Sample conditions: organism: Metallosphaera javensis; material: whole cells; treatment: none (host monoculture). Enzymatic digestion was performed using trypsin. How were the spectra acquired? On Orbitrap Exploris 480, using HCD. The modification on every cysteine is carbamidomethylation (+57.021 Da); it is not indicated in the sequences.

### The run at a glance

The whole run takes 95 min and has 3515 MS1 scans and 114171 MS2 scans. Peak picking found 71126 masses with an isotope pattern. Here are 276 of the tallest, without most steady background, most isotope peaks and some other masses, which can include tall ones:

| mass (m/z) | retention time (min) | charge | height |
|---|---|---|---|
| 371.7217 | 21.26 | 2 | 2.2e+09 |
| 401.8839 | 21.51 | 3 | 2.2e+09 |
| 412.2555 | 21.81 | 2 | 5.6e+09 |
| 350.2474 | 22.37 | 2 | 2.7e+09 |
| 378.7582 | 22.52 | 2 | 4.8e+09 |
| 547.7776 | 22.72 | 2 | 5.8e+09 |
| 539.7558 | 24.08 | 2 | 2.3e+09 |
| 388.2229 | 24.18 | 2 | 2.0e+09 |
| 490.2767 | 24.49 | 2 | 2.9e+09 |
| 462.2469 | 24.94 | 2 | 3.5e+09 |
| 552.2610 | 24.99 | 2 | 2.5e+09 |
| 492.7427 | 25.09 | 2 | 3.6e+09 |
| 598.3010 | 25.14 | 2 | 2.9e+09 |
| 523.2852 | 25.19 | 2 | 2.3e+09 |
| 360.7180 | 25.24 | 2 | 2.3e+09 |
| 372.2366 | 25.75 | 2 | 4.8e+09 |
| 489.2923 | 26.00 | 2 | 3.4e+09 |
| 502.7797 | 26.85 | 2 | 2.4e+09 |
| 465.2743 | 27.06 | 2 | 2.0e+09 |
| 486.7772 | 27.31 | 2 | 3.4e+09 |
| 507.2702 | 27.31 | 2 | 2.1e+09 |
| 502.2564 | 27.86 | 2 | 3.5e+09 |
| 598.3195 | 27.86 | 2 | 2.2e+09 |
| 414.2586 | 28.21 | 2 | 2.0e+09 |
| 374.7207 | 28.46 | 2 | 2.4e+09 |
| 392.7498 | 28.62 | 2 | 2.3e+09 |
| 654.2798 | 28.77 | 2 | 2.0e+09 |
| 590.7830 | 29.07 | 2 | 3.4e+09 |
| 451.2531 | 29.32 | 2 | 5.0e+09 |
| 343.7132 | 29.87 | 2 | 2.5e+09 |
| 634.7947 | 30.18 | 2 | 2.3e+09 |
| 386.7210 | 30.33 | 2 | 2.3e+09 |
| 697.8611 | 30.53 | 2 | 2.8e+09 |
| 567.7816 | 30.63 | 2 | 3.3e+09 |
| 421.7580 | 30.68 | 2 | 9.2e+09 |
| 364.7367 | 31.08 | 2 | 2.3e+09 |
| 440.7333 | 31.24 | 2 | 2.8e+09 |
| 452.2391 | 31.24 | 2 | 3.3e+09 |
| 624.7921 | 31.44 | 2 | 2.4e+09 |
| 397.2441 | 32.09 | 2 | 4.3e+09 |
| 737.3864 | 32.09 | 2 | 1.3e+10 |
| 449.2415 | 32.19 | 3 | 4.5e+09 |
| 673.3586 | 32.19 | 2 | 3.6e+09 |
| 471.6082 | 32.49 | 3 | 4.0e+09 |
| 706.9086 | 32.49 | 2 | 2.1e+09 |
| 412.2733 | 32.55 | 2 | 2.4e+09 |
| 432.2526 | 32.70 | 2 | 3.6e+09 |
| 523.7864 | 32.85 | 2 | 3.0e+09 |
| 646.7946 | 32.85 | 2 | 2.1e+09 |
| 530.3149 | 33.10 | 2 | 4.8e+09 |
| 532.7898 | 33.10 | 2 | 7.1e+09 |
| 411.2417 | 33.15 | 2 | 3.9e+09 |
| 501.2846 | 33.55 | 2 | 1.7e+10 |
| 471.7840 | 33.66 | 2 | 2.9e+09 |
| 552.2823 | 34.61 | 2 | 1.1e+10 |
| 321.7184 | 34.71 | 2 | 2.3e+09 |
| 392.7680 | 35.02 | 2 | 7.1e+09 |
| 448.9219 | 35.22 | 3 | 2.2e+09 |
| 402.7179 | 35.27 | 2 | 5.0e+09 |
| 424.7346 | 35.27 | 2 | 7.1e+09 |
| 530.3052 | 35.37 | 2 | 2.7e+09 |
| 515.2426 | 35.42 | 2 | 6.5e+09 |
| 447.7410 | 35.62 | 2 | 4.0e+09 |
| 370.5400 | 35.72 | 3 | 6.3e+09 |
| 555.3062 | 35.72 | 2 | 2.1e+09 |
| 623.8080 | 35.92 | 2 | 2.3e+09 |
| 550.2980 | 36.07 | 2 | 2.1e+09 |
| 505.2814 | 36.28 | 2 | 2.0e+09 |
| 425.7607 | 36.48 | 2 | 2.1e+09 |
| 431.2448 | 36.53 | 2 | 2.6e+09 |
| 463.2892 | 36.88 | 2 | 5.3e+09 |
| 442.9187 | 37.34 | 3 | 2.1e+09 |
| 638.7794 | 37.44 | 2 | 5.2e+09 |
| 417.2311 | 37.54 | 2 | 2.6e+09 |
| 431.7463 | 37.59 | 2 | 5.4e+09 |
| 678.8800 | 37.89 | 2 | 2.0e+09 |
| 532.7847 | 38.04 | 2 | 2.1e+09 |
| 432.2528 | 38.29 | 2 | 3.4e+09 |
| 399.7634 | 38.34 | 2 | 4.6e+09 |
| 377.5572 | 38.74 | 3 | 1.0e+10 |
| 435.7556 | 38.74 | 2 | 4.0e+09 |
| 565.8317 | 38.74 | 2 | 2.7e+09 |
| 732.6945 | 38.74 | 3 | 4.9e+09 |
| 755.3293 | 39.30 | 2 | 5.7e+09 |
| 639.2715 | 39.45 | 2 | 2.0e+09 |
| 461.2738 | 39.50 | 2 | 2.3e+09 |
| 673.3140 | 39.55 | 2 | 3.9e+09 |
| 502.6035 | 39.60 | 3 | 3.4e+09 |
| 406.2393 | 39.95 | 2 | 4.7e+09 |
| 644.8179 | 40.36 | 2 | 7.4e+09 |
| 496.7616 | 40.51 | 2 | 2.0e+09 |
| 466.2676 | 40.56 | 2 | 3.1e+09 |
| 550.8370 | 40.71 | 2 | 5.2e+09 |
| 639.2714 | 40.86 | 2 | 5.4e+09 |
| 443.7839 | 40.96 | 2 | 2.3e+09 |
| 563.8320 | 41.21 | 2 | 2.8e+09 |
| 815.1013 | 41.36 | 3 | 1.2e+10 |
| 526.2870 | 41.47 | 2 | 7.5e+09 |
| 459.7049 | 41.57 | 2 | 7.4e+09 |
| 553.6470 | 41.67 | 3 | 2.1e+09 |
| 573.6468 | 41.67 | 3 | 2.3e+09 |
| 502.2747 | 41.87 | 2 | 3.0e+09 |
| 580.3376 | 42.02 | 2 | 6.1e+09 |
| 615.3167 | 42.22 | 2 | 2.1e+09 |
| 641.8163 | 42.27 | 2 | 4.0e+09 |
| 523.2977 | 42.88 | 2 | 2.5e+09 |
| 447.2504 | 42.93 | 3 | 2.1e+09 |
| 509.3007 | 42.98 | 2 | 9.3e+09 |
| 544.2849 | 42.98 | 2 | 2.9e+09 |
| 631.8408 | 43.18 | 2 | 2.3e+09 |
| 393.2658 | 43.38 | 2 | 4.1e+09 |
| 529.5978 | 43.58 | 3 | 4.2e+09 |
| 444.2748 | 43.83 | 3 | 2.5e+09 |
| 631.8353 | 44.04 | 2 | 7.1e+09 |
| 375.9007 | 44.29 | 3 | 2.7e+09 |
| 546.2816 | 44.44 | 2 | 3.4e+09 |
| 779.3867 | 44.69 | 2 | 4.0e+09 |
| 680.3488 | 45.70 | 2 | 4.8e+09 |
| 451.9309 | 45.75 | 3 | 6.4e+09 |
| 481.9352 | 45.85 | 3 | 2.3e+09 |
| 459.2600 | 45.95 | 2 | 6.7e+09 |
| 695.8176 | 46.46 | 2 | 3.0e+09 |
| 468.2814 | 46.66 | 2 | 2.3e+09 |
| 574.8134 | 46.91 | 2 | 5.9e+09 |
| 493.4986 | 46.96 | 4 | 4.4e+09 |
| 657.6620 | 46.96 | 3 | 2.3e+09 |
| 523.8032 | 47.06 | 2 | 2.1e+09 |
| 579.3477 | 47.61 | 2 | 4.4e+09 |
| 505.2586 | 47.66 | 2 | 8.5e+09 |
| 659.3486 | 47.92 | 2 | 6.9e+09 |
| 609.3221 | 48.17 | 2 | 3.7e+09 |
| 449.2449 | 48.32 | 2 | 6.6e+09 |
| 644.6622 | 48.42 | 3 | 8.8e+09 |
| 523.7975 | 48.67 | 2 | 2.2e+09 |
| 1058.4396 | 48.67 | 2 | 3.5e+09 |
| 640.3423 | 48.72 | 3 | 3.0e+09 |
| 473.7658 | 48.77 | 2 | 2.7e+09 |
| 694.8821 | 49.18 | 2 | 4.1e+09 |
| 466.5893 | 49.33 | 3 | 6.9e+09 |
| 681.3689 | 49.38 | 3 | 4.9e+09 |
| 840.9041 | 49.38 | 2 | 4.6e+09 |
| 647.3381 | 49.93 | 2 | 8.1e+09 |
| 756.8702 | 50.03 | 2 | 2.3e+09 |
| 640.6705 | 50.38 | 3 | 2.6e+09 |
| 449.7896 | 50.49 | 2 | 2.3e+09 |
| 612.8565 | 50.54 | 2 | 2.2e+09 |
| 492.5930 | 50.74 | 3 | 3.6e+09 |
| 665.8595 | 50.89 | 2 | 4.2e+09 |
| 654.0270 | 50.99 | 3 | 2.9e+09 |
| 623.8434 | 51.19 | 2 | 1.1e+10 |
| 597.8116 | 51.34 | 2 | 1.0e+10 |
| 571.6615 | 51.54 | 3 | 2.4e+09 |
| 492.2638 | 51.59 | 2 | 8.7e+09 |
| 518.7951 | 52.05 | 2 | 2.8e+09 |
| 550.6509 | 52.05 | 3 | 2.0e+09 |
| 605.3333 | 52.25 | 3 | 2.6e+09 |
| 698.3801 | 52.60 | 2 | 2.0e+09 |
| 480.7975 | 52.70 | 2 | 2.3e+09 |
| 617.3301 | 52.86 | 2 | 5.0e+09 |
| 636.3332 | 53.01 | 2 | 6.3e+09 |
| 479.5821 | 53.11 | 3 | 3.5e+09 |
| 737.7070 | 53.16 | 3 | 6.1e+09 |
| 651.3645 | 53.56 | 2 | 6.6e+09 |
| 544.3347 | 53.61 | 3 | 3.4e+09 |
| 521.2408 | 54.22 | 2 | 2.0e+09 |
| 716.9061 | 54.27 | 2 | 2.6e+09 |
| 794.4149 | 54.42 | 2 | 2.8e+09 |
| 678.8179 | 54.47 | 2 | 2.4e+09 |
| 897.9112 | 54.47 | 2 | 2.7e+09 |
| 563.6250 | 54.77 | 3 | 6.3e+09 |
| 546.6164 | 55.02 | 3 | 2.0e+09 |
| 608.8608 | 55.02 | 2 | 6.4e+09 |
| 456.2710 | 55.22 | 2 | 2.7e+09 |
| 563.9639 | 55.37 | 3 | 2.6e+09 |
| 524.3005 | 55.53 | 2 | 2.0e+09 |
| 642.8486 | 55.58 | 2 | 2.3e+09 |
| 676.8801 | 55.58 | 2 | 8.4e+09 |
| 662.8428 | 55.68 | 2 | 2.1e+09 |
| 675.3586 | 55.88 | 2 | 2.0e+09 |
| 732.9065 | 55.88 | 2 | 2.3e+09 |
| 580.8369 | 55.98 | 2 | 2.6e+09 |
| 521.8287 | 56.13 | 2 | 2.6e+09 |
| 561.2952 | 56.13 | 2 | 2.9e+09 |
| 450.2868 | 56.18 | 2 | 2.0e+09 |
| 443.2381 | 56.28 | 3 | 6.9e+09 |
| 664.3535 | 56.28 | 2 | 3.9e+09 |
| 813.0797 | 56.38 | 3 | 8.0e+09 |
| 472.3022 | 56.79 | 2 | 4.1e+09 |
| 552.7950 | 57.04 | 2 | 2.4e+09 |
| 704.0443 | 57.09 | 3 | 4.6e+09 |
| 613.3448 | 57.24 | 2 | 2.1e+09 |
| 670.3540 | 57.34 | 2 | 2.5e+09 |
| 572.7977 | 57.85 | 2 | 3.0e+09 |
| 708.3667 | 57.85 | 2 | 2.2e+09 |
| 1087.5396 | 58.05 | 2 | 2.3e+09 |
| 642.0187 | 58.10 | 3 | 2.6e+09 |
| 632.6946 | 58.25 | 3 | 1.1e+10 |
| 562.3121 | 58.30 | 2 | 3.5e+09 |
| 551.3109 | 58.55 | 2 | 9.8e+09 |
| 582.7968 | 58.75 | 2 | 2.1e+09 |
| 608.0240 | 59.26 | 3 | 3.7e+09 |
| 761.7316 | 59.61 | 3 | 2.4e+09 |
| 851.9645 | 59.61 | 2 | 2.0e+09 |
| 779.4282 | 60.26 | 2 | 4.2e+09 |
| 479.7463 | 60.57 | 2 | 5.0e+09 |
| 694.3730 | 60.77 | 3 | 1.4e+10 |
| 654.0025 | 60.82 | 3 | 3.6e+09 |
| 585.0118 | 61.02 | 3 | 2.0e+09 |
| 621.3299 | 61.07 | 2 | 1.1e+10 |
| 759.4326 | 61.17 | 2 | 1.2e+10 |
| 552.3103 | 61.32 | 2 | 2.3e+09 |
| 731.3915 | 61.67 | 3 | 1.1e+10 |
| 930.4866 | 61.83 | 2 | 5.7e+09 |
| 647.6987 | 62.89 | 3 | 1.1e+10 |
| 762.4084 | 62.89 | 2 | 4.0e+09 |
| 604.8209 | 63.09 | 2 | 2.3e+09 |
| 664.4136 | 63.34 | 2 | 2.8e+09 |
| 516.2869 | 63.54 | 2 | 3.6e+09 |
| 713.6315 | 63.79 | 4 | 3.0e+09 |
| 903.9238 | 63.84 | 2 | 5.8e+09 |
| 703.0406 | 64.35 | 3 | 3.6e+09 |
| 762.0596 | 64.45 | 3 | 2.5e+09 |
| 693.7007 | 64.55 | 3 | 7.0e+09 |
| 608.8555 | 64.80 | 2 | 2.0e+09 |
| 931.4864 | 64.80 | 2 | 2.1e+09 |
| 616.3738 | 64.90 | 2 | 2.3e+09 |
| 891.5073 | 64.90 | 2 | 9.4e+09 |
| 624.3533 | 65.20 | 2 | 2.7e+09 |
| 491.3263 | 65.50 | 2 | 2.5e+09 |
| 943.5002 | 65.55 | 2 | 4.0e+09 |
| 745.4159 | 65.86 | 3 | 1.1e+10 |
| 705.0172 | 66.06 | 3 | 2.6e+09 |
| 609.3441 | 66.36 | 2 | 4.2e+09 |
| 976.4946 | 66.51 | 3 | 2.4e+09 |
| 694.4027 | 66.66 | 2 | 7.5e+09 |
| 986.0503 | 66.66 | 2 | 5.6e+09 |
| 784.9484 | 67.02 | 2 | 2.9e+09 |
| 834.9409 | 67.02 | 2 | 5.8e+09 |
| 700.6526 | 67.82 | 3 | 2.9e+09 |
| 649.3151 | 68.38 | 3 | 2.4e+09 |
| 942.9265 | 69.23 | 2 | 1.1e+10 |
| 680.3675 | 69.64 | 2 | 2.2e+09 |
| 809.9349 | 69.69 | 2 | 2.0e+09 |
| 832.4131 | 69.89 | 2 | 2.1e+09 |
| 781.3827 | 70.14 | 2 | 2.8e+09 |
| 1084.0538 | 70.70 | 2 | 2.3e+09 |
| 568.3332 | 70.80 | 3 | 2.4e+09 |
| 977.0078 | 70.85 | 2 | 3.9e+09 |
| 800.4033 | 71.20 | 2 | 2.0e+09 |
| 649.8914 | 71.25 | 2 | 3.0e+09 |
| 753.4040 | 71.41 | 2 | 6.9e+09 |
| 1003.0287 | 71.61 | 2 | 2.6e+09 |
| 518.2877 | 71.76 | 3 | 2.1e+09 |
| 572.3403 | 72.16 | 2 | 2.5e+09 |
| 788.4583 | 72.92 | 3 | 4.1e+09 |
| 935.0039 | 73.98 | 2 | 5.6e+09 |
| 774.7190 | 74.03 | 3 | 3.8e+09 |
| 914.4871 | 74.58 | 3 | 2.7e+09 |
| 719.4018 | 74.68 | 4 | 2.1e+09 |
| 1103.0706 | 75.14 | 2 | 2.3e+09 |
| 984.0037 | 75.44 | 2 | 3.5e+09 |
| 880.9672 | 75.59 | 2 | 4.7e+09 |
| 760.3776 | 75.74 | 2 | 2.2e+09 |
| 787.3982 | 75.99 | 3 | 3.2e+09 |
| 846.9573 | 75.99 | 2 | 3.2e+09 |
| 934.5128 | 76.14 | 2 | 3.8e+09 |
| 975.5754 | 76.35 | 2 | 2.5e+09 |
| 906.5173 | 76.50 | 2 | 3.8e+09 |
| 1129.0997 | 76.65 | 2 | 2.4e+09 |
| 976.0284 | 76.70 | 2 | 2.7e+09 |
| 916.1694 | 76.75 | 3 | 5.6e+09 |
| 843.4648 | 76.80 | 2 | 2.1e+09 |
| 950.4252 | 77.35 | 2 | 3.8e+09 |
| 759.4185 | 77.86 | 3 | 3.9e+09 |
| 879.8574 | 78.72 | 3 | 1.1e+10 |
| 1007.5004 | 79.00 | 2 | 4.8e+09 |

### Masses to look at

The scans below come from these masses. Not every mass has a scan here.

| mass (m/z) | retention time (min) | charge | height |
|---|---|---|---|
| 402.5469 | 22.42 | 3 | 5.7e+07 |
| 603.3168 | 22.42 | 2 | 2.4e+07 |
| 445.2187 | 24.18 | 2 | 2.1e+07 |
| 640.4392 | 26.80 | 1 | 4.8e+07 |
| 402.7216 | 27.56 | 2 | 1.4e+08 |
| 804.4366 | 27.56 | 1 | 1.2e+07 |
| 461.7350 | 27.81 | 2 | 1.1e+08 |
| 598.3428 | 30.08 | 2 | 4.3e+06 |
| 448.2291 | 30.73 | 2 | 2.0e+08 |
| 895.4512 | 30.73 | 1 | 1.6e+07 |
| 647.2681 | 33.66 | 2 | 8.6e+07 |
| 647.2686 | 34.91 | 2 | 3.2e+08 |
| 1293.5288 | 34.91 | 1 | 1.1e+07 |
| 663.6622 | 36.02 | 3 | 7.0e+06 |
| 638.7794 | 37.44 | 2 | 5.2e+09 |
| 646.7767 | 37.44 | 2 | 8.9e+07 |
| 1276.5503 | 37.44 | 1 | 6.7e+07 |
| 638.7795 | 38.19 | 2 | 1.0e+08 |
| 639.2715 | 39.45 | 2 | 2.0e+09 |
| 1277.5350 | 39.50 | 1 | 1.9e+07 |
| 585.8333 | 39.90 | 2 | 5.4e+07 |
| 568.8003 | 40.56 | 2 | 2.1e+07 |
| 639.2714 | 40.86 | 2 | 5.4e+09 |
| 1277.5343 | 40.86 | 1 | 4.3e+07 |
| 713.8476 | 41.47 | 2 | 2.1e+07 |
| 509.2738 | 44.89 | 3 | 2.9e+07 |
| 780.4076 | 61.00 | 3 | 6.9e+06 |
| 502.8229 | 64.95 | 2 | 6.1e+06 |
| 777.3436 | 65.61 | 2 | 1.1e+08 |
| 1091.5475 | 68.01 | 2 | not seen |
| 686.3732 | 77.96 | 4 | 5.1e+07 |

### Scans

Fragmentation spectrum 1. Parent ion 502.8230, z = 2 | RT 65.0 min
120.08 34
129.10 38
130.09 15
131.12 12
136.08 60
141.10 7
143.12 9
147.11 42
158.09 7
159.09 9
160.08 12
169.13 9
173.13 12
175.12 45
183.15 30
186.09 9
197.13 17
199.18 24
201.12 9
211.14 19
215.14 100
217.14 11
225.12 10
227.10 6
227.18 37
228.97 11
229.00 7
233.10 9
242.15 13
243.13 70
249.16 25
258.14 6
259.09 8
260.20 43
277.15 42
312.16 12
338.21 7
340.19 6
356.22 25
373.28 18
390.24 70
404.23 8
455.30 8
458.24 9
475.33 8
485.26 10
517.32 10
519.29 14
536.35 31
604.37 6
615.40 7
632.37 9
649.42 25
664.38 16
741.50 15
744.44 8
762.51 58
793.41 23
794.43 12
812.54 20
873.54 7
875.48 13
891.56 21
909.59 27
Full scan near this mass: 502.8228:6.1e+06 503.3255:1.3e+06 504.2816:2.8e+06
Interpretation: no confident match

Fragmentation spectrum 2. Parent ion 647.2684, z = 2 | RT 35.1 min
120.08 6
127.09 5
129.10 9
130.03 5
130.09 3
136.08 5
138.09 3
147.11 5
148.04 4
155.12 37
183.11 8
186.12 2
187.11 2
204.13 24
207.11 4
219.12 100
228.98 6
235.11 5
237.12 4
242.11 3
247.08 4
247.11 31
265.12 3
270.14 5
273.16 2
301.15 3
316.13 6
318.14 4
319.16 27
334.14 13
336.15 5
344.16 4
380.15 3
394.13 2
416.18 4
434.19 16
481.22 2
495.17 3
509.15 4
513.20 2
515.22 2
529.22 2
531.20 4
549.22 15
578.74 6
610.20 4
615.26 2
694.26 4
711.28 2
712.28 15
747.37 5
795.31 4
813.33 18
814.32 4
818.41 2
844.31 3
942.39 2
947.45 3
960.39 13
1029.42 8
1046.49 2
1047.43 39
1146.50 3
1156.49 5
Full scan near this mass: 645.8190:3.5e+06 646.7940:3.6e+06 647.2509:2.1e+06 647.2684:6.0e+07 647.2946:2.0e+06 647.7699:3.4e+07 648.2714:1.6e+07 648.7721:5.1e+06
Interpretation: M(ox)VSFTYDDN(deam)GK
Assignment confidence: 99%
Lower-ranked matches: none close
Matched peaks:
m/z 219.12: a2
m/z 1047.43: y9
m/z 247.11: b2
m/z 319.16: y3
m/z 204.13: y2
m/z 813.33: y7
m/z 434.19: y4
m/z 712.28: y6
m/z 549.22: y5
m/z 960.39: y8
m/z 334.14: b3
m/z 129.10: y1-H2O
m/z 183.11: b2-CH4SO
m/z 1029.42: y9-H2O
m/z 120.08: imm F
m/z 316.13: b3-H2O
m/z 147.11: y1
m/z 270.14: b3-CH4SO
m/z 136.08: imm Y
m/z 336.15: SFT internal
m/z 235.11: SF internal
m/z 531.20: y5-H2O
m/z 416.18: y4-H2O
m/z 237.12: TY-CO internal
m/z 207.11: SF-CO internal
m/z 694.26: y6-H2O
m/z 509.15: YDDN(deam) internal
m/z 318.14: SFT-H2O internal
m/z 301.15: y3-H2O
m/z 1146.50: y10
m/z 130.09: y1-NH3
m/z 380.15: TYD internal
m/z 265.12: TY internal
m/z 495.17: TYDD internal
m/z 394.13: YDD internal
m/z 942.39: y8-H2O
m/z 186.12: y2-H2O
m/z 187.11: y2-NH3
m/z 515.22: y9-H2O(2+)
m/z 481.22: b4

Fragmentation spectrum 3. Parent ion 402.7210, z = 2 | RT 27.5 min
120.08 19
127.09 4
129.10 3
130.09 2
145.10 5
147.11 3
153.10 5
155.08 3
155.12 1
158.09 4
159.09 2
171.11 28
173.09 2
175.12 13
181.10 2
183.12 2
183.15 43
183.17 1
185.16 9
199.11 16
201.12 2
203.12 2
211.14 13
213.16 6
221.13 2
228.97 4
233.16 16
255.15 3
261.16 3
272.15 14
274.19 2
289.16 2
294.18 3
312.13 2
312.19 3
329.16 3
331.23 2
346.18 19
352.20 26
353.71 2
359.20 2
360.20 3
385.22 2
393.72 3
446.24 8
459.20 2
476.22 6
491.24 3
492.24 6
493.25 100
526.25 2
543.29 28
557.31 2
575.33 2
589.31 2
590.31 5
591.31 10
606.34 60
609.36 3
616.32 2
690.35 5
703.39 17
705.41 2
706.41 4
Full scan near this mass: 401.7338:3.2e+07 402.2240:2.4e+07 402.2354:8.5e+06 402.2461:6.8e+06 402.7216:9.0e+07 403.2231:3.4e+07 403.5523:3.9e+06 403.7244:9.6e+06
Interpretation: TPIFGNR
Assignment confidence: 99%
Lower-ranked matches: none close
Matched peaks:
m/z 493.25: y4
m/z 606.34: y5
m/z 183.15: PI-CO internal
m/z 171.11: a2
m/z 352.20: y6(2+)
m/z 346.18: y3
m/z 120.08: imm F
m/z 703.39: y6
m/z 199.11: b2
m/z 233.16: IF-CO internal
m/z 175.12: y1
m/z 211.14: PI internal
m/z 476.22: y4-NH3
m/z 158.09: y1-NH3
m/z 329.16: y3-NH3
m/z 393.72: precursor-H2O(2+)
m/z 261.16: IF internal
m/z 294.18: b3-H2O
m/z 312.19: b3
m/z 181.10: b2-H2O
m/z 289.16: y2
m/z 589.31: y5-NH3

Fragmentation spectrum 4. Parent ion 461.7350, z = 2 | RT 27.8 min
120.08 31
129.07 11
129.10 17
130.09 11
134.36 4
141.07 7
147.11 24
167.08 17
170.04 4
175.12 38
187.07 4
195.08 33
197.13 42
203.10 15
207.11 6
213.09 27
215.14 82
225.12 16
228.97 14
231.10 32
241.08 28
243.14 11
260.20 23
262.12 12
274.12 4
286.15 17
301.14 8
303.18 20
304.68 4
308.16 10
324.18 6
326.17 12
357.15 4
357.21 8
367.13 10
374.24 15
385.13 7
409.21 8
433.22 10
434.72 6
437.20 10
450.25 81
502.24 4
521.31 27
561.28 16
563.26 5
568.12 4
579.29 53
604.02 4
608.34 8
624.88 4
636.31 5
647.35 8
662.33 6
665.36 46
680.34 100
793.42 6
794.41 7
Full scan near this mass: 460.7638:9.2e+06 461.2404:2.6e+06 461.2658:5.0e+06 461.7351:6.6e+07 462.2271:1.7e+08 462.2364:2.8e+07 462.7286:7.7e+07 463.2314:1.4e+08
Interpretation: ELTEFQR
Assignment confidence: 98%
Lower-ranked matches: none close
Matched peaks:
m/z 680.34: y5
m/z 215.14: a2
m/z 450.25: y3
m/z 579.29: y4
m/z 175.12: y1
m/z 231.10: TE internal
m/z 120.08: imm F
m/z 213.09: TE-H2O internal
m/z 303.18: y2
m/z 286.15: y2-NH3
m/z 561.28: y4-H2O
m/z 225.12: b2-H2O
m/z 203.10: TE-CO internal
m/z 326.17: b3-H2O
m/z 243.14: b2
m/z 433.22: y3-NH3
m/z 662.33: y5-H2O
m/z 793.42: y6

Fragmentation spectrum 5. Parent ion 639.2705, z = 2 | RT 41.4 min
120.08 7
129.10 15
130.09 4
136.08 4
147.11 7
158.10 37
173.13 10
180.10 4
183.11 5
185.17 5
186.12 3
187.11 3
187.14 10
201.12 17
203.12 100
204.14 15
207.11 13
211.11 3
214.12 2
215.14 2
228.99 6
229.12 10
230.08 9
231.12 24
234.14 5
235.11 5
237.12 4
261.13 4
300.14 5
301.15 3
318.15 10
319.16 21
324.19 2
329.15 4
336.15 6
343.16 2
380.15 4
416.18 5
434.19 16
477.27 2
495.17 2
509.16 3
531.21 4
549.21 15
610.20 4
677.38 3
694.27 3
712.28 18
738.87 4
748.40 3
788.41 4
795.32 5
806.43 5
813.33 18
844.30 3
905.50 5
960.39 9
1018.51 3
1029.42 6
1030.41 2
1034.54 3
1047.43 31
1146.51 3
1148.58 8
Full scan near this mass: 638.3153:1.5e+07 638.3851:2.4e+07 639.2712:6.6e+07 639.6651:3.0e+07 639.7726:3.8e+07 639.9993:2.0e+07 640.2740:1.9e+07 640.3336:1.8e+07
Relative to scan 2, this peptide measures about 16.00 Da lighter. Recurring here: scan 2's y3, y4, y5, y6, y7, y8, y9 and y10. Shifted by that mass: scan 2's b2 to 231.12, b3 to 318.15.
Interpretation: MVSFTYDDN(deam)GK
Assignment confidence: 99%
Lower-ranked matches: none close
Matched peaks:
m/z 203.12: a2
m/z 1047.43: y9
m/z 231.12: b2
m/z 319.16: y3
m/z 813.33: y7
m/z 712.28: y6
m/z 434.19: y4
m/z 204.14: y2
m/z 129.10: y1-H2O
m/z 549.21: y5
m/z 207.11: SF-CO internal
m/z 318.15: b3
m/z 960.39: y8
m/z 120.08: imm F
m/z 147.11: y1
m/z 1029.42: y9-H2O
m/z 336.15: SFT internal
m/z 235.11: SF internal
m/z 300.14: b3-H2O
m/z 416.18: y4-H2O
m/z 795.32: y7-H2O
m/z 531.21: y5-H2O
m/z 380.15: TYD internal
m/z 130.09: y1-NH3
m/z 136.08: imm Y
m/z 1146.51: y10
m/z 301.15: y3-H2O
m/z 187.11: y2-NH3
m/z 509.16: YDDN(deam) internal
m/z 186.12: y2-H2O
m/z 694.27: y6-H2O
m/z 495.17: TYDD internal
m/z 1030.41: y9-NH3

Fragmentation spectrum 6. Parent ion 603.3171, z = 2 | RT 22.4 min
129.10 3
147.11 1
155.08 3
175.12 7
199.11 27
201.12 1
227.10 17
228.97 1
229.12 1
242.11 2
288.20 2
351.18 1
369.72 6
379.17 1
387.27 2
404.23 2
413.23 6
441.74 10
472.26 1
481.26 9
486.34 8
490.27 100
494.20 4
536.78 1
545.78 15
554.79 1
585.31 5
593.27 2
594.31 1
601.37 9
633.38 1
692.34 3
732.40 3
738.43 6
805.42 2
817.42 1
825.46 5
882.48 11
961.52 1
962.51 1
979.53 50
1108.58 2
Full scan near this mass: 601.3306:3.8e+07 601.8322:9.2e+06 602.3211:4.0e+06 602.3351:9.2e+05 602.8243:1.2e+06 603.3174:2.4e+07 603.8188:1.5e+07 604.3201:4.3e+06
Interpretation: PEPGSHDVVIR
Assignment confidence: 99%
Lower-ranked matches: none close
Matched peaks:
m/z 490.27: y9(2+)
m/z 979.53: y9
m/z 199.11: a2
m/z 227.10: b2
m/z 545.78: y10-H2O(2+)
m/z 882.48: y8
m/z 441.74: y8(2+)
m/z 481.26: y9-H2O(2+)
m/z 601.37: y5
m/z 486.34: y4
m/z 175.12: y1
m/z 369.72: y6(2+)
m/z 738.43: y6
m/z 413.23: y7(2+)
m/z 825.46: y7
m/z 494.20: PGSHD internal
m/z 155.08: PG internal
m/z 404.23: y7-H2O(2+)
m/z 242.11: PGS internal
m/z 387.27: y3
m/z 1108.58: y10
m/z 593.27: PGSHDV internal
m/z 288.20: y2
m/z 554.79: y10(2+)
m/z 962.51: y9-NH3
m/z 594.31: precursor-H2O(2+)
m/z 379.17: PGSH internal
m/z 961.52: y9-H2O

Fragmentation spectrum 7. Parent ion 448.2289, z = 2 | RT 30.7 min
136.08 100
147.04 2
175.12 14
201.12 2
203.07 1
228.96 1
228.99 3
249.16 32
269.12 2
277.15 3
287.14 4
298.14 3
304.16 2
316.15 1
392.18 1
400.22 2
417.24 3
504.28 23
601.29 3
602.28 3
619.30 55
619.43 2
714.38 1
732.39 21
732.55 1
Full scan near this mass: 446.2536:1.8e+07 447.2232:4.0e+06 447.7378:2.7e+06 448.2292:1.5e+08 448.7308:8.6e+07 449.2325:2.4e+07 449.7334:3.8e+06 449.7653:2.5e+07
Interpretation: YLDSLER
Assignment confidence: 99%
Lower-ranked matches: none close
Matched peaks:
m/z 136.08: imm Y
m/z 619.30: y5
m/z 249.16: a2
m/z 504.28: y4
m/z 732.39: y6
m/z 175.12: y1
m/z 287.14: y2-NH3
m/z 277.15: b2
m/z 601.29: y5-H2O
m/z 417.24: y3
m/z 602.28: y5-NH3
m/z 298.14: LDS-H2O internal
m/z 304.16: y2
m/z 400.22: y3-NH3
m/z 201.12: SL internal
m/z 316.15: LDS internal
m/z 203.07: DS internal
m/z 714.38: y6-H2O
m/z 392.18: b3

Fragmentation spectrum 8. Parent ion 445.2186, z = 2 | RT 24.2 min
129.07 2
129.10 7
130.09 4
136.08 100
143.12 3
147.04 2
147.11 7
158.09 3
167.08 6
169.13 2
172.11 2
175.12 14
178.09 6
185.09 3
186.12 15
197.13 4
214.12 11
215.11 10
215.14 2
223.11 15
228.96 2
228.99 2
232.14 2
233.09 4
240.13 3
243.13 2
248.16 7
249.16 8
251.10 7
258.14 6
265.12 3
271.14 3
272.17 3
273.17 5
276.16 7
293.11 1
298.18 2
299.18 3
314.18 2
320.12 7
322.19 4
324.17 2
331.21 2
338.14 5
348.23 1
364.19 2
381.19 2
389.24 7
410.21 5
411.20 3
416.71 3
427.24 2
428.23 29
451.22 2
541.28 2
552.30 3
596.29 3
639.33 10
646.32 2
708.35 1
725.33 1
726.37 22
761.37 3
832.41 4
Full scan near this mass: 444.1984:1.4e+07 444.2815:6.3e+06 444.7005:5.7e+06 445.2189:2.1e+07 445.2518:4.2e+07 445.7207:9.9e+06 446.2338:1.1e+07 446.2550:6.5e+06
Interpretation: YSSYLEK
Assignment confidence: 99%
Lower-ranked matches: none close
Matched peaks:
m/z 136.08: imm Y
m/z 726.37: y6
m/z 223.11: a2
m/z 639.33: y5
m/z 276.16: y2
m/z 129.10: y1-H2O
m/z 147.11: y1
m/z 251.10: b2
m/z 320.12: b3-H2O
m/z 389.24: y3
m/z 258.14: y2-H2O
m/z 338.14: b3
m/z 130.09: y1-NH3
m/z 233.09: b2-H2O
m/z 552.30: y4
m/z 215.14: LE-CO internal
m/z 364.19: SYL internal
m/z 451.22: SSYL internal
m/z 243.13: LE internal

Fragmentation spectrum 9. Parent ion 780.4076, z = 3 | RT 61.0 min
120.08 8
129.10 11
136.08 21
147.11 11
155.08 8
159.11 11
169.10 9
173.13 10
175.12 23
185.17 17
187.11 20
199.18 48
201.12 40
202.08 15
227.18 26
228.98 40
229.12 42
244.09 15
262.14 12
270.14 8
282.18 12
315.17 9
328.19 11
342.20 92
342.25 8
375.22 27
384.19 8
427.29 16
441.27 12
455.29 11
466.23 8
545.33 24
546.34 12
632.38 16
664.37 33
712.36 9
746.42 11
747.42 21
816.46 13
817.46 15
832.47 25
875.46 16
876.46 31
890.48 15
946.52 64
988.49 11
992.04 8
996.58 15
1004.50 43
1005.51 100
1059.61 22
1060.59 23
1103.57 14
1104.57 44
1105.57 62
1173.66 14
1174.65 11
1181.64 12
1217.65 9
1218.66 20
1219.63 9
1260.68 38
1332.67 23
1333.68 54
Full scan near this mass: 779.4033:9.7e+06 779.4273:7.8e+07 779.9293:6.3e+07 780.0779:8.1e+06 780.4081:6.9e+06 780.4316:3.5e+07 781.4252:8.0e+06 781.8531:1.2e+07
Interpretation: not identified
A peptide near this m/z would explain some peaks: LLDLVEENSGLTVR/2 at m/z 779.43, with y1 175.12, b2 227.18, b3 342.20, b4 455.29, y8 875.46, y9 1004.50, y10 1103.57

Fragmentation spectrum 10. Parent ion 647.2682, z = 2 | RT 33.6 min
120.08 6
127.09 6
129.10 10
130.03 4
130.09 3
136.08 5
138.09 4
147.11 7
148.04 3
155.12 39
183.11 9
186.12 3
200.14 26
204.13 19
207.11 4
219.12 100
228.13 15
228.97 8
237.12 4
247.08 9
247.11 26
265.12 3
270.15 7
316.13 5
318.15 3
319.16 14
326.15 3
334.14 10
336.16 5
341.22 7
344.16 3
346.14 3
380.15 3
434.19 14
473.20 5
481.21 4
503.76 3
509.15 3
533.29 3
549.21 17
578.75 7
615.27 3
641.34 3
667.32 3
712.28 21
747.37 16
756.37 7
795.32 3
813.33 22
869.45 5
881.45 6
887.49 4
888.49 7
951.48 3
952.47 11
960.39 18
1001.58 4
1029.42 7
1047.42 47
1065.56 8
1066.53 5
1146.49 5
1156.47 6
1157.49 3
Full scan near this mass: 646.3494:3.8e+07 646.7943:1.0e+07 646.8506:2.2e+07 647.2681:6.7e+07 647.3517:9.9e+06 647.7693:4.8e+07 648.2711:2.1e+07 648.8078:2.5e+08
Same precursor as scan 2. The peaks in common include scan 2's y3, y4, y5, y6, y7, y8, y9 and y10.
Interpretation: M(ox)VSFTYDDN(deam)GK
Assignment confidence: 99%
Lower-ranked matches: none close
Matched peaks:
m/z 219.12: a2
m/z 1047.42: y9
m/z 247.11: b2
m/z 813.33: y7
m/z 712.28: y6
m/z 204.13: y2
m/z 960.39: y8
m/z 549.21: y5
m/z 319.16: y3
m/z 434.19: y4
m/z 129.10: y1-H2O
m/z 334.14: b3
m/z 183.11: b2-CH4SO
m/z 270.15: b3-CH4SO
m/z 1029.42: y9-H2O
m/z 147.11: y1
m/z 120.08: imm F
m/z 316.13: b3-H2O
m/z 1146.49: y10
m/z 136.08: imm Y
m/z 336.16: SFT internal
m/z 237.12: TY-CO internal
m/z 481.21: b4
m/z 795.32: y7-H2O
m/z 318.15: SFT-H2O internal
m/z 130.09: y1-NH3
m/z 615.27: precursor-CH4SO(2+)
m/z 265.12: TY internal
m/z 380.15: TYD internal
m/z 186.12: y2-H2O
m/z 509.15: YDDN(deam) internal

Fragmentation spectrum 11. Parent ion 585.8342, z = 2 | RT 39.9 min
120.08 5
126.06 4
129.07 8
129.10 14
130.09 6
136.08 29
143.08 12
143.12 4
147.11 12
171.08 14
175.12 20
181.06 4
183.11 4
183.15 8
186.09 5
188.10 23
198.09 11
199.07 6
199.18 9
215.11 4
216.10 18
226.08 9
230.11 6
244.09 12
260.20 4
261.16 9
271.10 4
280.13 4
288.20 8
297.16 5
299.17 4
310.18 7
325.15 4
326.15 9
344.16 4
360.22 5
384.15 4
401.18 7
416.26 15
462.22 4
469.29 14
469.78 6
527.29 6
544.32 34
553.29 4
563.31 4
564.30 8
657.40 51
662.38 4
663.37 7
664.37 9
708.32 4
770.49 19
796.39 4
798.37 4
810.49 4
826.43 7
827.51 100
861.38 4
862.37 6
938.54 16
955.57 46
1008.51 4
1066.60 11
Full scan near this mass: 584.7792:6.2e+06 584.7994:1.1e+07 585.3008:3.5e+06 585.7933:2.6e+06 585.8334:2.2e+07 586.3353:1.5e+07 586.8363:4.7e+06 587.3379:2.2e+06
Interpretation: NTQGLLQQLR
Assignment confidence: 99%
Lower-ranked matches: none close
Matched peaks:
m/z 827.51: y7
m/z 657.40: y5
m/z 955.57: y8
m/z 544.32: y4
m/z 188.10: a2
m/z 175.12: y1
m/z 770.49: y6
m/z 216.10: b2
m/z 938.54: y8-NH3
m/z 416.26: y3
m/z 198.09: b2-H2O
m/z 326.15: b3-H2O
m/z 288.20: y2
m/z 401.18: b4
m/z 527.29: y4-NH3
m/z 199.07: b2-NH3
m/z 230.11: TQ internal
m/z 186.09: QG internal
m/z 344.16: b3
m/z 299.17: QGL internal
m/z 384.15: b4-NH3

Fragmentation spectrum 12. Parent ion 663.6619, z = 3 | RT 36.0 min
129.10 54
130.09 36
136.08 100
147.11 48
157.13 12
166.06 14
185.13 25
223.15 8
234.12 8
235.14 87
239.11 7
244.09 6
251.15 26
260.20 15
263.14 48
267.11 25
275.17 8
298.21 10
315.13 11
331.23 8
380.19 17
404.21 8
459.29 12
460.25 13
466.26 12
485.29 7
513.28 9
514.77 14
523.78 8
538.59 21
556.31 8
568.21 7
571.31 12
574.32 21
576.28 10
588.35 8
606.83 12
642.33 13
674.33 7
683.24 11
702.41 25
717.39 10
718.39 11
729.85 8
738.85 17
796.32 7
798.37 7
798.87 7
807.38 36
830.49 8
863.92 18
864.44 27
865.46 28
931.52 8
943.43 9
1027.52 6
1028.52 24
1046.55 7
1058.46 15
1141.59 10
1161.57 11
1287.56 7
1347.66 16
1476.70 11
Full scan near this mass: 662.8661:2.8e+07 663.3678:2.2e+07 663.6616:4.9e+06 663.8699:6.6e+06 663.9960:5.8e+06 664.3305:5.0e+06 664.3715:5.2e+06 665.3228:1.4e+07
Interpretation: YVIHEWDDTQKDQALK
Assignment confidence: 99%
Lower-ranked matches: none close
Matched peaks:
m/z 136.08: imm Y
m/z 235.14: a2
m/z 129.10: y1-H2O
m/z 263.14: b2
m/z 147.11: y1
m/z 130.09: y1-NH3
m/z 807.38: y13(2+)
m/z 251.15: IH internal
m/z 702.41: y6
m/z 267.11: HE internal
m/z 185.13: AL internal
m/z 538.59: y13(3+)
m/z 574.32: y5
m/z 863.92: y14(2+)
m/z 738.85: y12(2+)
m/z 380.19: IHE internal
m/z 1347.66: y11
m/z 260.20: y2
m/z 1058.46: b8
m/z 642.33: b5
m/z 459.29: y4
m/z 466.26: y8(2+)
m/z 157.13: AL-CO internal
m/z 1161.57: y10
m/z 315.13: DQA internal
m/z 1476.70: y12
m/z 576.28: y14(3+)
m/z 513.28: b4
m/z 943.43: b7
m/z 931.52: y8
m/z 223.15: IH-CO internal
m/z 729.85: y12-H2O(2+)
m/z 523.78: y9(2+)
m/z 556.31: y5-H2O
m/z 331.23: y3
m/z 798.87: y13-NH3(2+)
m/z 674.33: y11(2+)
m/z 1046.55: y9
m/z 568.21: HEWD internal
m/z 239.11: HE-CO internal
m/z 1287.56: b10
m/z 798.37: y13-H2O(2+)
m/z 485.29: a4
m/z 244.09: DQ internal

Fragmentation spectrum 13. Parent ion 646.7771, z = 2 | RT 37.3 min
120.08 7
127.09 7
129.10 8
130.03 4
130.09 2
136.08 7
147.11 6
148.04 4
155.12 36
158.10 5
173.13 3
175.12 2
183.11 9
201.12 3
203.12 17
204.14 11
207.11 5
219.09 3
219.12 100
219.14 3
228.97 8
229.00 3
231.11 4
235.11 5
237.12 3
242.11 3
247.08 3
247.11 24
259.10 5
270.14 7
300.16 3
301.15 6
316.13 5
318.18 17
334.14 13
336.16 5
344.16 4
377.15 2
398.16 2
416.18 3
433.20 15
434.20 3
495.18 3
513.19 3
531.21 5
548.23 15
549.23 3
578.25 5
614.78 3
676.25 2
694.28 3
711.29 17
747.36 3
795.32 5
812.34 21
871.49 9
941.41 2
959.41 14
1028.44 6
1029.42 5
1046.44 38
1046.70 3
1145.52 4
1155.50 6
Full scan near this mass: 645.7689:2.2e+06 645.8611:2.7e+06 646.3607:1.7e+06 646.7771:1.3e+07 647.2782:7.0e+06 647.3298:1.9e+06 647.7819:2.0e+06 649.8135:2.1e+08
Compared with scan 10, the neutral mass is about 0.98 Da lighter. Recurring here: scan 10's b2, b3, y1 and y2. Shifted by that mass: scan 10's y3 to 318.18, y4 to 433.20, y5 to 548.23, y6 to 711.29, y7 to 812.34.
Interpretation: M(ox)VSFTYDDNGK
Assignment confidence: 99%
Lower-ranked matches: none close
Matched peaks:
m/z 219.12: a2
m/z 1046.44: y9
m/z 247.11: b2
m/z 812.34: y7
m/z 711.29: y6
m/z 318.18: y3
m/z 548.23: y5
m/z 433.20: y4
m/z 959.41: y8
m/z 334.14: b3
m/z 204.14: y2
m/z 183.11: b2-CH4SO
m/z 129.10: y1-H2O
m/z 136.08: imm Y
m/z 120.08: imm F
m/z 270.14: b3-CH4SO
m/z 301.15: y3-NH3
m/z 1028.44: y9-H2O
m/z 147.11: y1
m/z 207.11: SF-CO internal
m/z 316.13: b3-H2O
m/z 795.32: y7-NH3
m/z 1029.42: y9-NH3
m/z 235.11: SF internal
m/z 336.16: SFT internal
m/z 531.21: y5-NH3
m/z 1145.52: y10
m/z 694.28: y6-NH3
m/z 416.18: y4-NH3
m/z 941.41: y8-H2O
m/z 398.16: y7-NH3(2+)
m/z 130.09: y1-NH3

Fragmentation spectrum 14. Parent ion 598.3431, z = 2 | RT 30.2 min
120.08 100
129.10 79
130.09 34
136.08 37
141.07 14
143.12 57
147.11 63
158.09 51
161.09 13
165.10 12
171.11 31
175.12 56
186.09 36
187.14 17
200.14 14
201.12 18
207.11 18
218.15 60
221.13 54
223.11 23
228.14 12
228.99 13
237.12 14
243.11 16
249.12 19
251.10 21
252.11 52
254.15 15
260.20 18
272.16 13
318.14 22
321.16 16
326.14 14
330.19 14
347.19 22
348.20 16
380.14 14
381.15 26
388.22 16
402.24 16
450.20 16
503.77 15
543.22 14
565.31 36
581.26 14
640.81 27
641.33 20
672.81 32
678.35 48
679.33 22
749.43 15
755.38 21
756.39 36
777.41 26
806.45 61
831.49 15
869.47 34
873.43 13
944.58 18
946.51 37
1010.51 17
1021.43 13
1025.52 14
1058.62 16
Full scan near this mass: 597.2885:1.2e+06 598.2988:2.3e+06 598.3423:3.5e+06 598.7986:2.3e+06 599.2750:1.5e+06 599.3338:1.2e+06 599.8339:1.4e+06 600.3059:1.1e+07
Interpretation: HNLAVTAASLAK
Assignment confidence: 90%
Lower-ranked matches: none close
Matched peaks:
m/z 129.10: y1-H2O
m/z 147.11: y1
m/z 218.15: y2
m/z 252.11: b2
m/z 130.09: y1-NH3
m/z 347.19: b3-H2O
m/z 201.12: y2-NH3
m/z 944.58: y10
m/z 1058.62: y11
m/z 831.49: y9
m/z 200.14: y2-H2O
m/z 272.16: y6-NH3(2+)

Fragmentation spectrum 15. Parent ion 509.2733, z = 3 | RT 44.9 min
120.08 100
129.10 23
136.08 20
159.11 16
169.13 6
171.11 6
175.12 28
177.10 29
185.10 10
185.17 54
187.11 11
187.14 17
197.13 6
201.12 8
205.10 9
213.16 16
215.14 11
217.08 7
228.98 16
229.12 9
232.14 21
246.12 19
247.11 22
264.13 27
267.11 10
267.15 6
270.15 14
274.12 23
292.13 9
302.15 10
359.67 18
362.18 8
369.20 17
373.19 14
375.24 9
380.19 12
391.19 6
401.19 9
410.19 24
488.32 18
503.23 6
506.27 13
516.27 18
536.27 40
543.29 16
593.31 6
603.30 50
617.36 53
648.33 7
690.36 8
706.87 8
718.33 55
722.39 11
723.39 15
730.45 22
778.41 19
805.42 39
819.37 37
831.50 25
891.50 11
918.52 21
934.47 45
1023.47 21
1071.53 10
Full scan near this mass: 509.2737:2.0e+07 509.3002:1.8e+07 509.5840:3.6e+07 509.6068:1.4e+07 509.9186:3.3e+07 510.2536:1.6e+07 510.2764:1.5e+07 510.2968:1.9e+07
Interpretation: IVEIHEGEISMLR
Assignment confidence: 99%
Lower-ranked matches: none close
Matched peaks:
m/z 185.17: a2
m/z 934.47: y8
m/z 536.27: y9(2+)
m/z 805.42: y7
m/z 175.12: y1
m/z 778.41: b7
m/z 213.16: b2
m/z 506.27: y4
m/z 380.19: EIH internal
m/z 1071.53: y9
m/z 362.18: EIH-H2O internal
m/z 706.87: y12(2+)
m/z 648.33: y11-H2O(2+)

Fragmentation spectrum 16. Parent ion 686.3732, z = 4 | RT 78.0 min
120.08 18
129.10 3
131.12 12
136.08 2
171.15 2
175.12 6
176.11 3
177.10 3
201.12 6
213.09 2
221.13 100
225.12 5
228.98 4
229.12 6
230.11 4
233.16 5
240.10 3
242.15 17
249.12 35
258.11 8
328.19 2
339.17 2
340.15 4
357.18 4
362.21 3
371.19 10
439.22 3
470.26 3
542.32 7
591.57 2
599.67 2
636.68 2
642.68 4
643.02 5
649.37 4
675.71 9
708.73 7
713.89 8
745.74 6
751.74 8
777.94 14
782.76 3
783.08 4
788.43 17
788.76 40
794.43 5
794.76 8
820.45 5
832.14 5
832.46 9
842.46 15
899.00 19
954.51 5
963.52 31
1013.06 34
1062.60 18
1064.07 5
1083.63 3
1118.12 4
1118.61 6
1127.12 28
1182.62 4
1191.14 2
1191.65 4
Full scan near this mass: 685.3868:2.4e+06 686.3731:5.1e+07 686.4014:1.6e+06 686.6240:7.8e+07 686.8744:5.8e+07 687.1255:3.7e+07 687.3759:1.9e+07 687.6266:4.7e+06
Interpretation: TFLQEVVELEKEVDRLYYLSLR
Assignment confidence: 99%
Lower-ranked matches: none close
Matched peaks:
m/z 221.13: a2
m/z 249.12: b2
m/z 1013.06: y16(2+)
m/z 963.52: y15(2+)
m/z 1127.12: y18(2+)
m/z 899.00: y14(2+)
m/z 1062.60: y17(2+)
m/z 120.08: imm F
m/z 242.15: LQ internal
m/z 842.46: y13(2+)
m/z 777.94: y12(2+)
m/z 371.19: LQE internal
m/z 675.71: y16(3+)
m/z 751.74: y18(3+)
m/z 258.11: QE internal
m/z 713.89: y11(2+)
m/z 794.76: y19(3+) isotope
m/z 708.73: y17(3+)
m/z 542.32: y8(2+)
m/z 229.12: EV internal
m/z 201.12: LS internal
m/z 1118.61: y18-NH3(2+)
m/z 175.12: y1
m/z 643.02: y15(3+) isotope
m/z 794.43: y19(3+)
m/z 954.51: y15-H2O(2+)
m/z 649.37: y10(2+)
m/z 357.18: QEV internal
m/z 1182.62: y19-NH3(2+)
m/z 1191.65: y19(2+) isotope
m/z 642.68: y15(3+)
m/z 230.11: QE-CO internal
m/z 362.21: b3
m/z 1083.63: y8
m/z 470.26: LQEV internal
m/z 240.10: QE-H2O internal
m/z 599.67: y14(3+)
m/z 1191.14: y19(2+)
m/z 136.08: imm Y
m/z 328.19: EVV internal
m/z 339.17: QEV-H2O internal

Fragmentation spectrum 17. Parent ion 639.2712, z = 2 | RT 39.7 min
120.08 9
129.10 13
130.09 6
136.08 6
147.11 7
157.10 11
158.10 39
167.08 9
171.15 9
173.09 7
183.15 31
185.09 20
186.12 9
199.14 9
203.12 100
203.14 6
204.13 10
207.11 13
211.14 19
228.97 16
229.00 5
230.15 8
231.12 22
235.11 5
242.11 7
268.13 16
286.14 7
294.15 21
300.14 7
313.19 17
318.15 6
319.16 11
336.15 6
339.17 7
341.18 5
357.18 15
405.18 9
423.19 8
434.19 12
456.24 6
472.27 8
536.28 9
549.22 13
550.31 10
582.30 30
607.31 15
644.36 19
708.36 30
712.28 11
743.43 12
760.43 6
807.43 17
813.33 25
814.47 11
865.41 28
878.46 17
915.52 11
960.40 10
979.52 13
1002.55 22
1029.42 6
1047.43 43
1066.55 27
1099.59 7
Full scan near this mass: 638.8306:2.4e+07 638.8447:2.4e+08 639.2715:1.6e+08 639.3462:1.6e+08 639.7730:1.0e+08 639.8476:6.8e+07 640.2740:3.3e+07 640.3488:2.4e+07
The same precursor as scan 5, but 2 min earlier. Shared peaks include scan 5's y2, y3, y4, y5, y6, y7, y8 and y9.
Interpretation: MVSFTYDDN(deam)GK
Assignment confidence: 99%
Lower-ranked matches: none close
Matched peaks:
m/z 203.12: a2
m/z 1047.43: y9
m/z 813.33: y7
m/z 231.12: b2
m/z 129.10: y1-H2O
m/z 549.22: y5
m/z 434.19: y4
m/z 712.28: y6
m/z 319.16: y3
m/z 960.40: y8
m/z 204.13: y2
m/z 186.12: y2-H2O
m/z 120.08: imm F
m/z 147.11: y1
m/z 300.14: b3-H2O
m/z 318.15: b3
m/z 1029.42: y9-H2O
m/z 130.09: y1-NH3
m/z 136.08: imm Y
m/z 336.15: SFT internal

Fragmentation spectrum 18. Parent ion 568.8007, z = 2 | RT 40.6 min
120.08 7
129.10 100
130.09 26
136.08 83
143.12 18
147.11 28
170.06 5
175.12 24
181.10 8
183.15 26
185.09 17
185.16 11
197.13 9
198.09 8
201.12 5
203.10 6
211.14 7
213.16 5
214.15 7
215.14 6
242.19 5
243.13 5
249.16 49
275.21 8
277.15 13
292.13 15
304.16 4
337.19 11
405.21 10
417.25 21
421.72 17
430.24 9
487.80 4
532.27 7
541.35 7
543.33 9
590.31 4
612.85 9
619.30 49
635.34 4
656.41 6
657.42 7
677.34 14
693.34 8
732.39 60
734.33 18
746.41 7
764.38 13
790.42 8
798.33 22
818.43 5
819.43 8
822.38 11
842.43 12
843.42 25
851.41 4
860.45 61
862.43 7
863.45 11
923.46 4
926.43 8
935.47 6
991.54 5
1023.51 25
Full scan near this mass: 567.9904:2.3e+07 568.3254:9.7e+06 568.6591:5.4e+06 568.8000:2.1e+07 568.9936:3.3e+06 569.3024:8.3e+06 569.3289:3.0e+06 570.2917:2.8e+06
Interpretation: IYQISDIER
Assignment confidence: 99%
Lower-ranked matches: none close
Matched peaks:
m/z 136.08: imm Y
m/z 860.45: y7
m/z 732.39: y6
m/z 249.16: a2
m/z 619.30: y5
m/z 843.42: y7-NH3
m/z 1023.51: y8
m/z 175.12: y1
m/z 417.25: y3
m/z 421.72: y7-H2O(2+)
m/z 292.13: YQ internal
m/z 277.15: b2
m/z 842.43: y7-H2O
m/z 405.21: b3
m/z 532.27: y4
m/z 215.14: IE-CO internal
m/z 201.12: IS internal
m/z 243.13: IE internal
m/z 304.16: y2

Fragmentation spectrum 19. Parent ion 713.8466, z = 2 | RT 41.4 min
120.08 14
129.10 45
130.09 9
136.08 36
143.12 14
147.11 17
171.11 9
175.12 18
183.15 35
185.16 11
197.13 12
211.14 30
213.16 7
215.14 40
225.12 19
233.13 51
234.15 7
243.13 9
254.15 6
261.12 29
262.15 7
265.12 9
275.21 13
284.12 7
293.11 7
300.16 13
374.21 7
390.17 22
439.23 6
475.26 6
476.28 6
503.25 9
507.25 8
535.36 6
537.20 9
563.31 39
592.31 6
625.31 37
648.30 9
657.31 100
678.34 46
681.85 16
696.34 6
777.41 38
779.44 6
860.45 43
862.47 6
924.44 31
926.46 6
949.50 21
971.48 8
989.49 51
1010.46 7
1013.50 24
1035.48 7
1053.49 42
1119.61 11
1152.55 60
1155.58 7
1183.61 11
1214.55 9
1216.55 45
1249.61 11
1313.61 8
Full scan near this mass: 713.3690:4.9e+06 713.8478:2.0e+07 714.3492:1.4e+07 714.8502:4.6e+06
Interpretation: unassigned

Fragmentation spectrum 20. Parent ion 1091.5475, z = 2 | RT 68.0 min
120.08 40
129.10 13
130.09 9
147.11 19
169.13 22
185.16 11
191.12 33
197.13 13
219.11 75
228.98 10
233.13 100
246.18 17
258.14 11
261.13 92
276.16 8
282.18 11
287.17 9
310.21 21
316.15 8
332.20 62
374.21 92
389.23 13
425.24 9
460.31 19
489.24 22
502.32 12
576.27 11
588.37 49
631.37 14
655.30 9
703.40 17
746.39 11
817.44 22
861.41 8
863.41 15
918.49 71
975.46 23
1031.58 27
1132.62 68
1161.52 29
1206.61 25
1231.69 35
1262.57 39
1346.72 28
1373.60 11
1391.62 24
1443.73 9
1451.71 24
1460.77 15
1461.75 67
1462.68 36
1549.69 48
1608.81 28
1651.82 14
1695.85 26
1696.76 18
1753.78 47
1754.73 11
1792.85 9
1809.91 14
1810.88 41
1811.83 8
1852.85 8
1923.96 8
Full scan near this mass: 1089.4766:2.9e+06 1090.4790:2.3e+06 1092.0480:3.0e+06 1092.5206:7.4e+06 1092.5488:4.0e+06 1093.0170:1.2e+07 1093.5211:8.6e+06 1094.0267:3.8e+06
Interpretation: none found

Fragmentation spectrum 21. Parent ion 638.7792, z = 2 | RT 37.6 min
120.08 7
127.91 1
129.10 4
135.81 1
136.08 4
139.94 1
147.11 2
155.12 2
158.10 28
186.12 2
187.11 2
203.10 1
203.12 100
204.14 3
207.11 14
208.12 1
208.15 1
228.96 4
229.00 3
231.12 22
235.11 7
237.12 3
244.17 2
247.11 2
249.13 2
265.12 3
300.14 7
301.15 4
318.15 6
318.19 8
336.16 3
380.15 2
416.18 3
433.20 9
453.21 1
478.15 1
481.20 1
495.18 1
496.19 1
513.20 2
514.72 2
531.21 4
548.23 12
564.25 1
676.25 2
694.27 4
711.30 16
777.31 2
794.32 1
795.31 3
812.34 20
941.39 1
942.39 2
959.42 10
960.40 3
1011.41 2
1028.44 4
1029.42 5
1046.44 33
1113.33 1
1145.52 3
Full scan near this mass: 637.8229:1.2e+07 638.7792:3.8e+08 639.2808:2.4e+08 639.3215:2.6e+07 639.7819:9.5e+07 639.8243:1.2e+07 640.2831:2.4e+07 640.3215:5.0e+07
Compared with scan 5, the neutral mass is about 0.98 Da lighter. Recurring here: that scan's b2, b3, y1 and y2. Moved by the same mass: scan 5's y4 to 433.20, y5 to 548.23, y6 to 711.30, y7 to 812.34, y8 to 959.42.
Interpretation: MVSFTYDDNGK
Assignment confidence: 99%
Lower-ranked matches: none close
Matched peaks:
m/z 203.12: a2
m/z 1046.44: y9
m/z 231.12: b2
m/z 812.34: y7
m/z 711.30: y6
m/z 207.11: SF-CO internal
m/z 548.23: y5
m/z 959.42: y8
m/z 433.20: y4
m/z 300.14: b3-H2O
m/z 120.08: imm F
m/z 235.11: SF internal
m/z 318.15: b3
m/z 1029.42: y9-NH3
m/z 1028.44: y9-H2O
m/z 136.08: imm Y
m/z 531.21: y5-NH3
m/z 694.27: y6-NH3
m/z 129.10: y1-H2O
m/z 301.15: y3-NH3
m/z 336.16: SFT internal
m/z 265.12: TY internal
m/z 1145.52: y10
m/z 204.14: y2
m/z 237.12: TY-CO internal
m/z 795.31: y7-NH3
m/z 416.18: y4-NH3
m/z 147.11: y1
m/z 942.39: y8-NH3
m/z 249.13: FT internal
m/z 247.11: TY-H2O internal
m/z 187.11: y2-NH3
m/z 514.72: y9-H2O(2+)
m/z 186.12: y2-H2O
m/z 564.25: y10-H2O(2+)
m/z 794.32: y7-H2O
m/z 941.39: y8-H2O
m/z 495.18: TYDD internal

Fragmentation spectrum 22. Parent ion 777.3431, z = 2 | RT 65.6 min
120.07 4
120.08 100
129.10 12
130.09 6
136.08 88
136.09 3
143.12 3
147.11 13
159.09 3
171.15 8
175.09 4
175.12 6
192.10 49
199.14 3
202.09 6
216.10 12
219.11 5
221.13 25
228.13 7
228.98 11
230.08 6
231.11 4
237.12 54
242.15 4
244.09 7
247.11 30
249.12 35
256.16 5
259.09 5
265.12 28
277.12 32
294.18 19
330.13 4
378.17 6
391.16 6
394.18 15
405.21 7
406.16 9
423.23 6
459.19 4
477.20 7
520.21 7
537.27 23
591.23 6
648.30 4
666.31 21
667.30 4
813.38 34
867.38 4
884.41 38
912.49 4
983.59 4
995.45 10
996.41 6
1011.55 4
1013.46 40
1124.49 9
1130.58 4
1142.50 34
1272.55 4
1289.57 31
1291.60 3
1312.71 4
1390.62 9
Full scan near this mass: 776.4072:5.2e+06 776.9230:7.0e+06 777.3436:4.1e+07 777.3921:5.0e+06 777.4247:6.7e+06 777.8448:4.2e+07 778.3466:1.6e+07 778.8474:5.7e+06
Interpretation: YTFEEAFENEFK
Assignment confidence: 99%
Lower-ranked matches: none close
Matched peaks:
m/z 120.08: imm F
m/z 136.08: imm Y
m/z 237.12: a2
m/z 1013.46: y8
m/z 884.41: y7
m/z 249.12: TF internal
m/z 813.38: y6
m/z 1142.50: y9
m/z 277.12: FE internal
m/z 1289.57: y10
m/z 247.11: b2-H2O
m/z 265.12: b2
m/z 221.13: TF-CO internal
m/z 537.27: y4
m/z 666.31: y5
m/z 294.18: y2
m/z 394.18: b3-H2O
m/z 147.11: y1
m/z 216.10: EN-CO internal
m/z 129.10: y1-H2O
m/z 995.45: y8-H2O
m/z 1124.49: y9-H2O
m/z 1390.62: y11
m/z 406.16: FEE internal
m/z 405.21: y3-H2O
m/z 244.09: EN internal
m/z 477.20: FEEA internal
m/z 423.23: y3
m/z 378.17: TFE internal
m/z 130.09: y1-NH3
m/z 391.16: FEN internal
m/z 259.09: EE internal
m/z 219.11: AF internal
m/z 867.38: y7-NH3
m/z 231.11: TF-H2O internal
m/z 648.30: y5-H2O
m/z 1272.55: y10-NH3

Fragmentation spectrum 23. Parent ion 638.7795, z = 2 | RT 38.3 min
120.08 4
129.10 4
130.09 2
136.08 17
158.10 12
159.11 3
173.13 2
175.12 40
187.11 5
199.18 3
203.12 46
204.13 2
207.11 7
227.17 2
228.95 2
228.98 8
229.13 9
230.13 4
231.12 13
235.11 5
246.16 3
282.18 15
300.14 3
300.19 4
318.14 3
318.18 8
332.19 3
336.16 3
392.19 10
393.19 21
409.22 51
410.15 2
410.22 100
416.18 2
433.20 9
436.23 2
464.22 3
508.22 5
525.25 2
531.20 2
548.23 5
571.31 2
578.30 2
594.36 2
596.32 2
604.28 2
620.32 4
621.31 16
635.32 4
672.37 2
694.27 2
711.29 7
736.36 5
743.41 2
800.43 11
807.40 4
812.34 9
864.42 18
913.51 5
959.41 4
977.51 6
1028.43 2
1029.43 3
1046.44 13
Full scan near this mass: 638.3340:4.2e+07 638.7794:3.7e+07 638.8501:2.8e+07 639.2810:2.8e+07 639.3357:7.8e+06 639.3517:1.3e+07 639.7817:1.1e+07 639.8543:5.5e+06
Same precursor as scan 21. Shared peaks include scan 21's b2, y2, y4, y5, y6, y7, y8 and y9.
Interpretation: MVSFTYDDNGK
Assignment confidence: 99%
Lower-ranked matches: none close
Matched peaks:
m/z 203.12: a2
m/z 136.08: imm Y
m/z 231.12: b2
m/z 1046.44: y9
m/z 433.20: y4
m/z 812.34: y7
m/z 711.29: y6
m/z 187.11: y2-NH3
m/z 548.23: y5
m/z 120.08: imm F
m/z 959.41: y8
m/z 129.10: y1-H2O
m/z 336.16: SFT internal
m/z 300.14: b3-H2O
m/z 1029.43: y9-H2O isotope
m/z 204.13: y2
m/z 1028.43: y9-H2O
m/z 416.18: y4-NH3
m/z 531.20: y5-NH3
m/z 130.09: y1-NH3
m/z 694.27: y6-NH3

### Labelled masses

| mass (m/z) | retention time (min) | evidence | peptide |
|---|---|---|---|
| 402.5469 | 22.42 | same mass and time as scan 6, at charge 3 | PEPGSHDVVIR |
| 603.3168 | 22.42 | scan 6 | PEPGSHDVVIR |
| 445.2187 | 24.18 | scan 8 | YSSYLEK |
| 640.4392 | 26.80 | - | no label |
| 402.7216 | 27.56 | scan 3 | TPIFGNR |
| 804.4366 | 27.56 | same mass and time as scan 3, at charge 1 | TPIFGNR |
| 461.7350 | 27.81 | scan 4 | ELTEFQR |
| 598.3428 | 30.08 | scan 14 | HNLAVTAASLAK |
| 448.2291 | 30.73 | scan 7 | YLDSLER |
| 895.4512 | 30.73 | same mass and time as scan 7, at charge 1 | YLDSLER |
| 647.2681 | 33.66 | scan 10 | M(ox)VSFTYDDN(deam)GK |
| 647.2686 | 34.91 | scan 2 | M(ox)VSFTYDDN(deam)GK |
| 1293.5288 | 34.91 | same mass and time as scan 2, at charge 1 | M(ox)VSFTYDDN(deam)GK |
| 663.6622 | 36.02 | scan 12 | YVIHEWDDTQKDQALK |
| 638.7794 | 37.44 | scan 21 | MVSFTYDDNGK |
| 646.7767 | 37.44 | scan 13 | M(ox)VSFTYDDNGK |
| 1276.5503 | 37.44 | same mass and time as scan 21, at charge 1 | MVSFTYDDNGK |
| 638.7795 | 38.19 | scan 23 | MVSFTYDDNGK |
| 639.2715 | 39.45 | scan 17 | MVSFTYDDN(deam)GK |
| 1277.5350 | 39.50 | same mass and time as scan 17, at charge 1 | MVSFTYDDN(deam)GK |
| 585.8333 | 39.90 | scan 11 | NTQGLLQQLR |
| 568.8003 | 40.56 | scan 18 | IYQISDIER |
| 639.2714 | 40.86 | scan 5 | MVSFTYDDN(deam)GK |
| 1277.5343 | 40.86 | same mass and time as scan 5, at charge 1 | MVSFTYDDN(deam)GK |
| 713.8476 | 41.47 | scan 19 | no label |
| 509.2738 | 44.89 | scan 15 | IVEIHEGEISMLR |
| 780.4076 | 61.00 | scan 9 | no label |
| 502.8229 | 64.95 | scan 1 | no label |
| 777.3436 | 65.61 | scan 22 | YTFEEAFENEFK |
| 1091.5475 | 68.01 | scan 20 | no label |
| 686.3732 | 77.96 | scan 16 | TFLQEVVELEKEVDRLYYLSLR |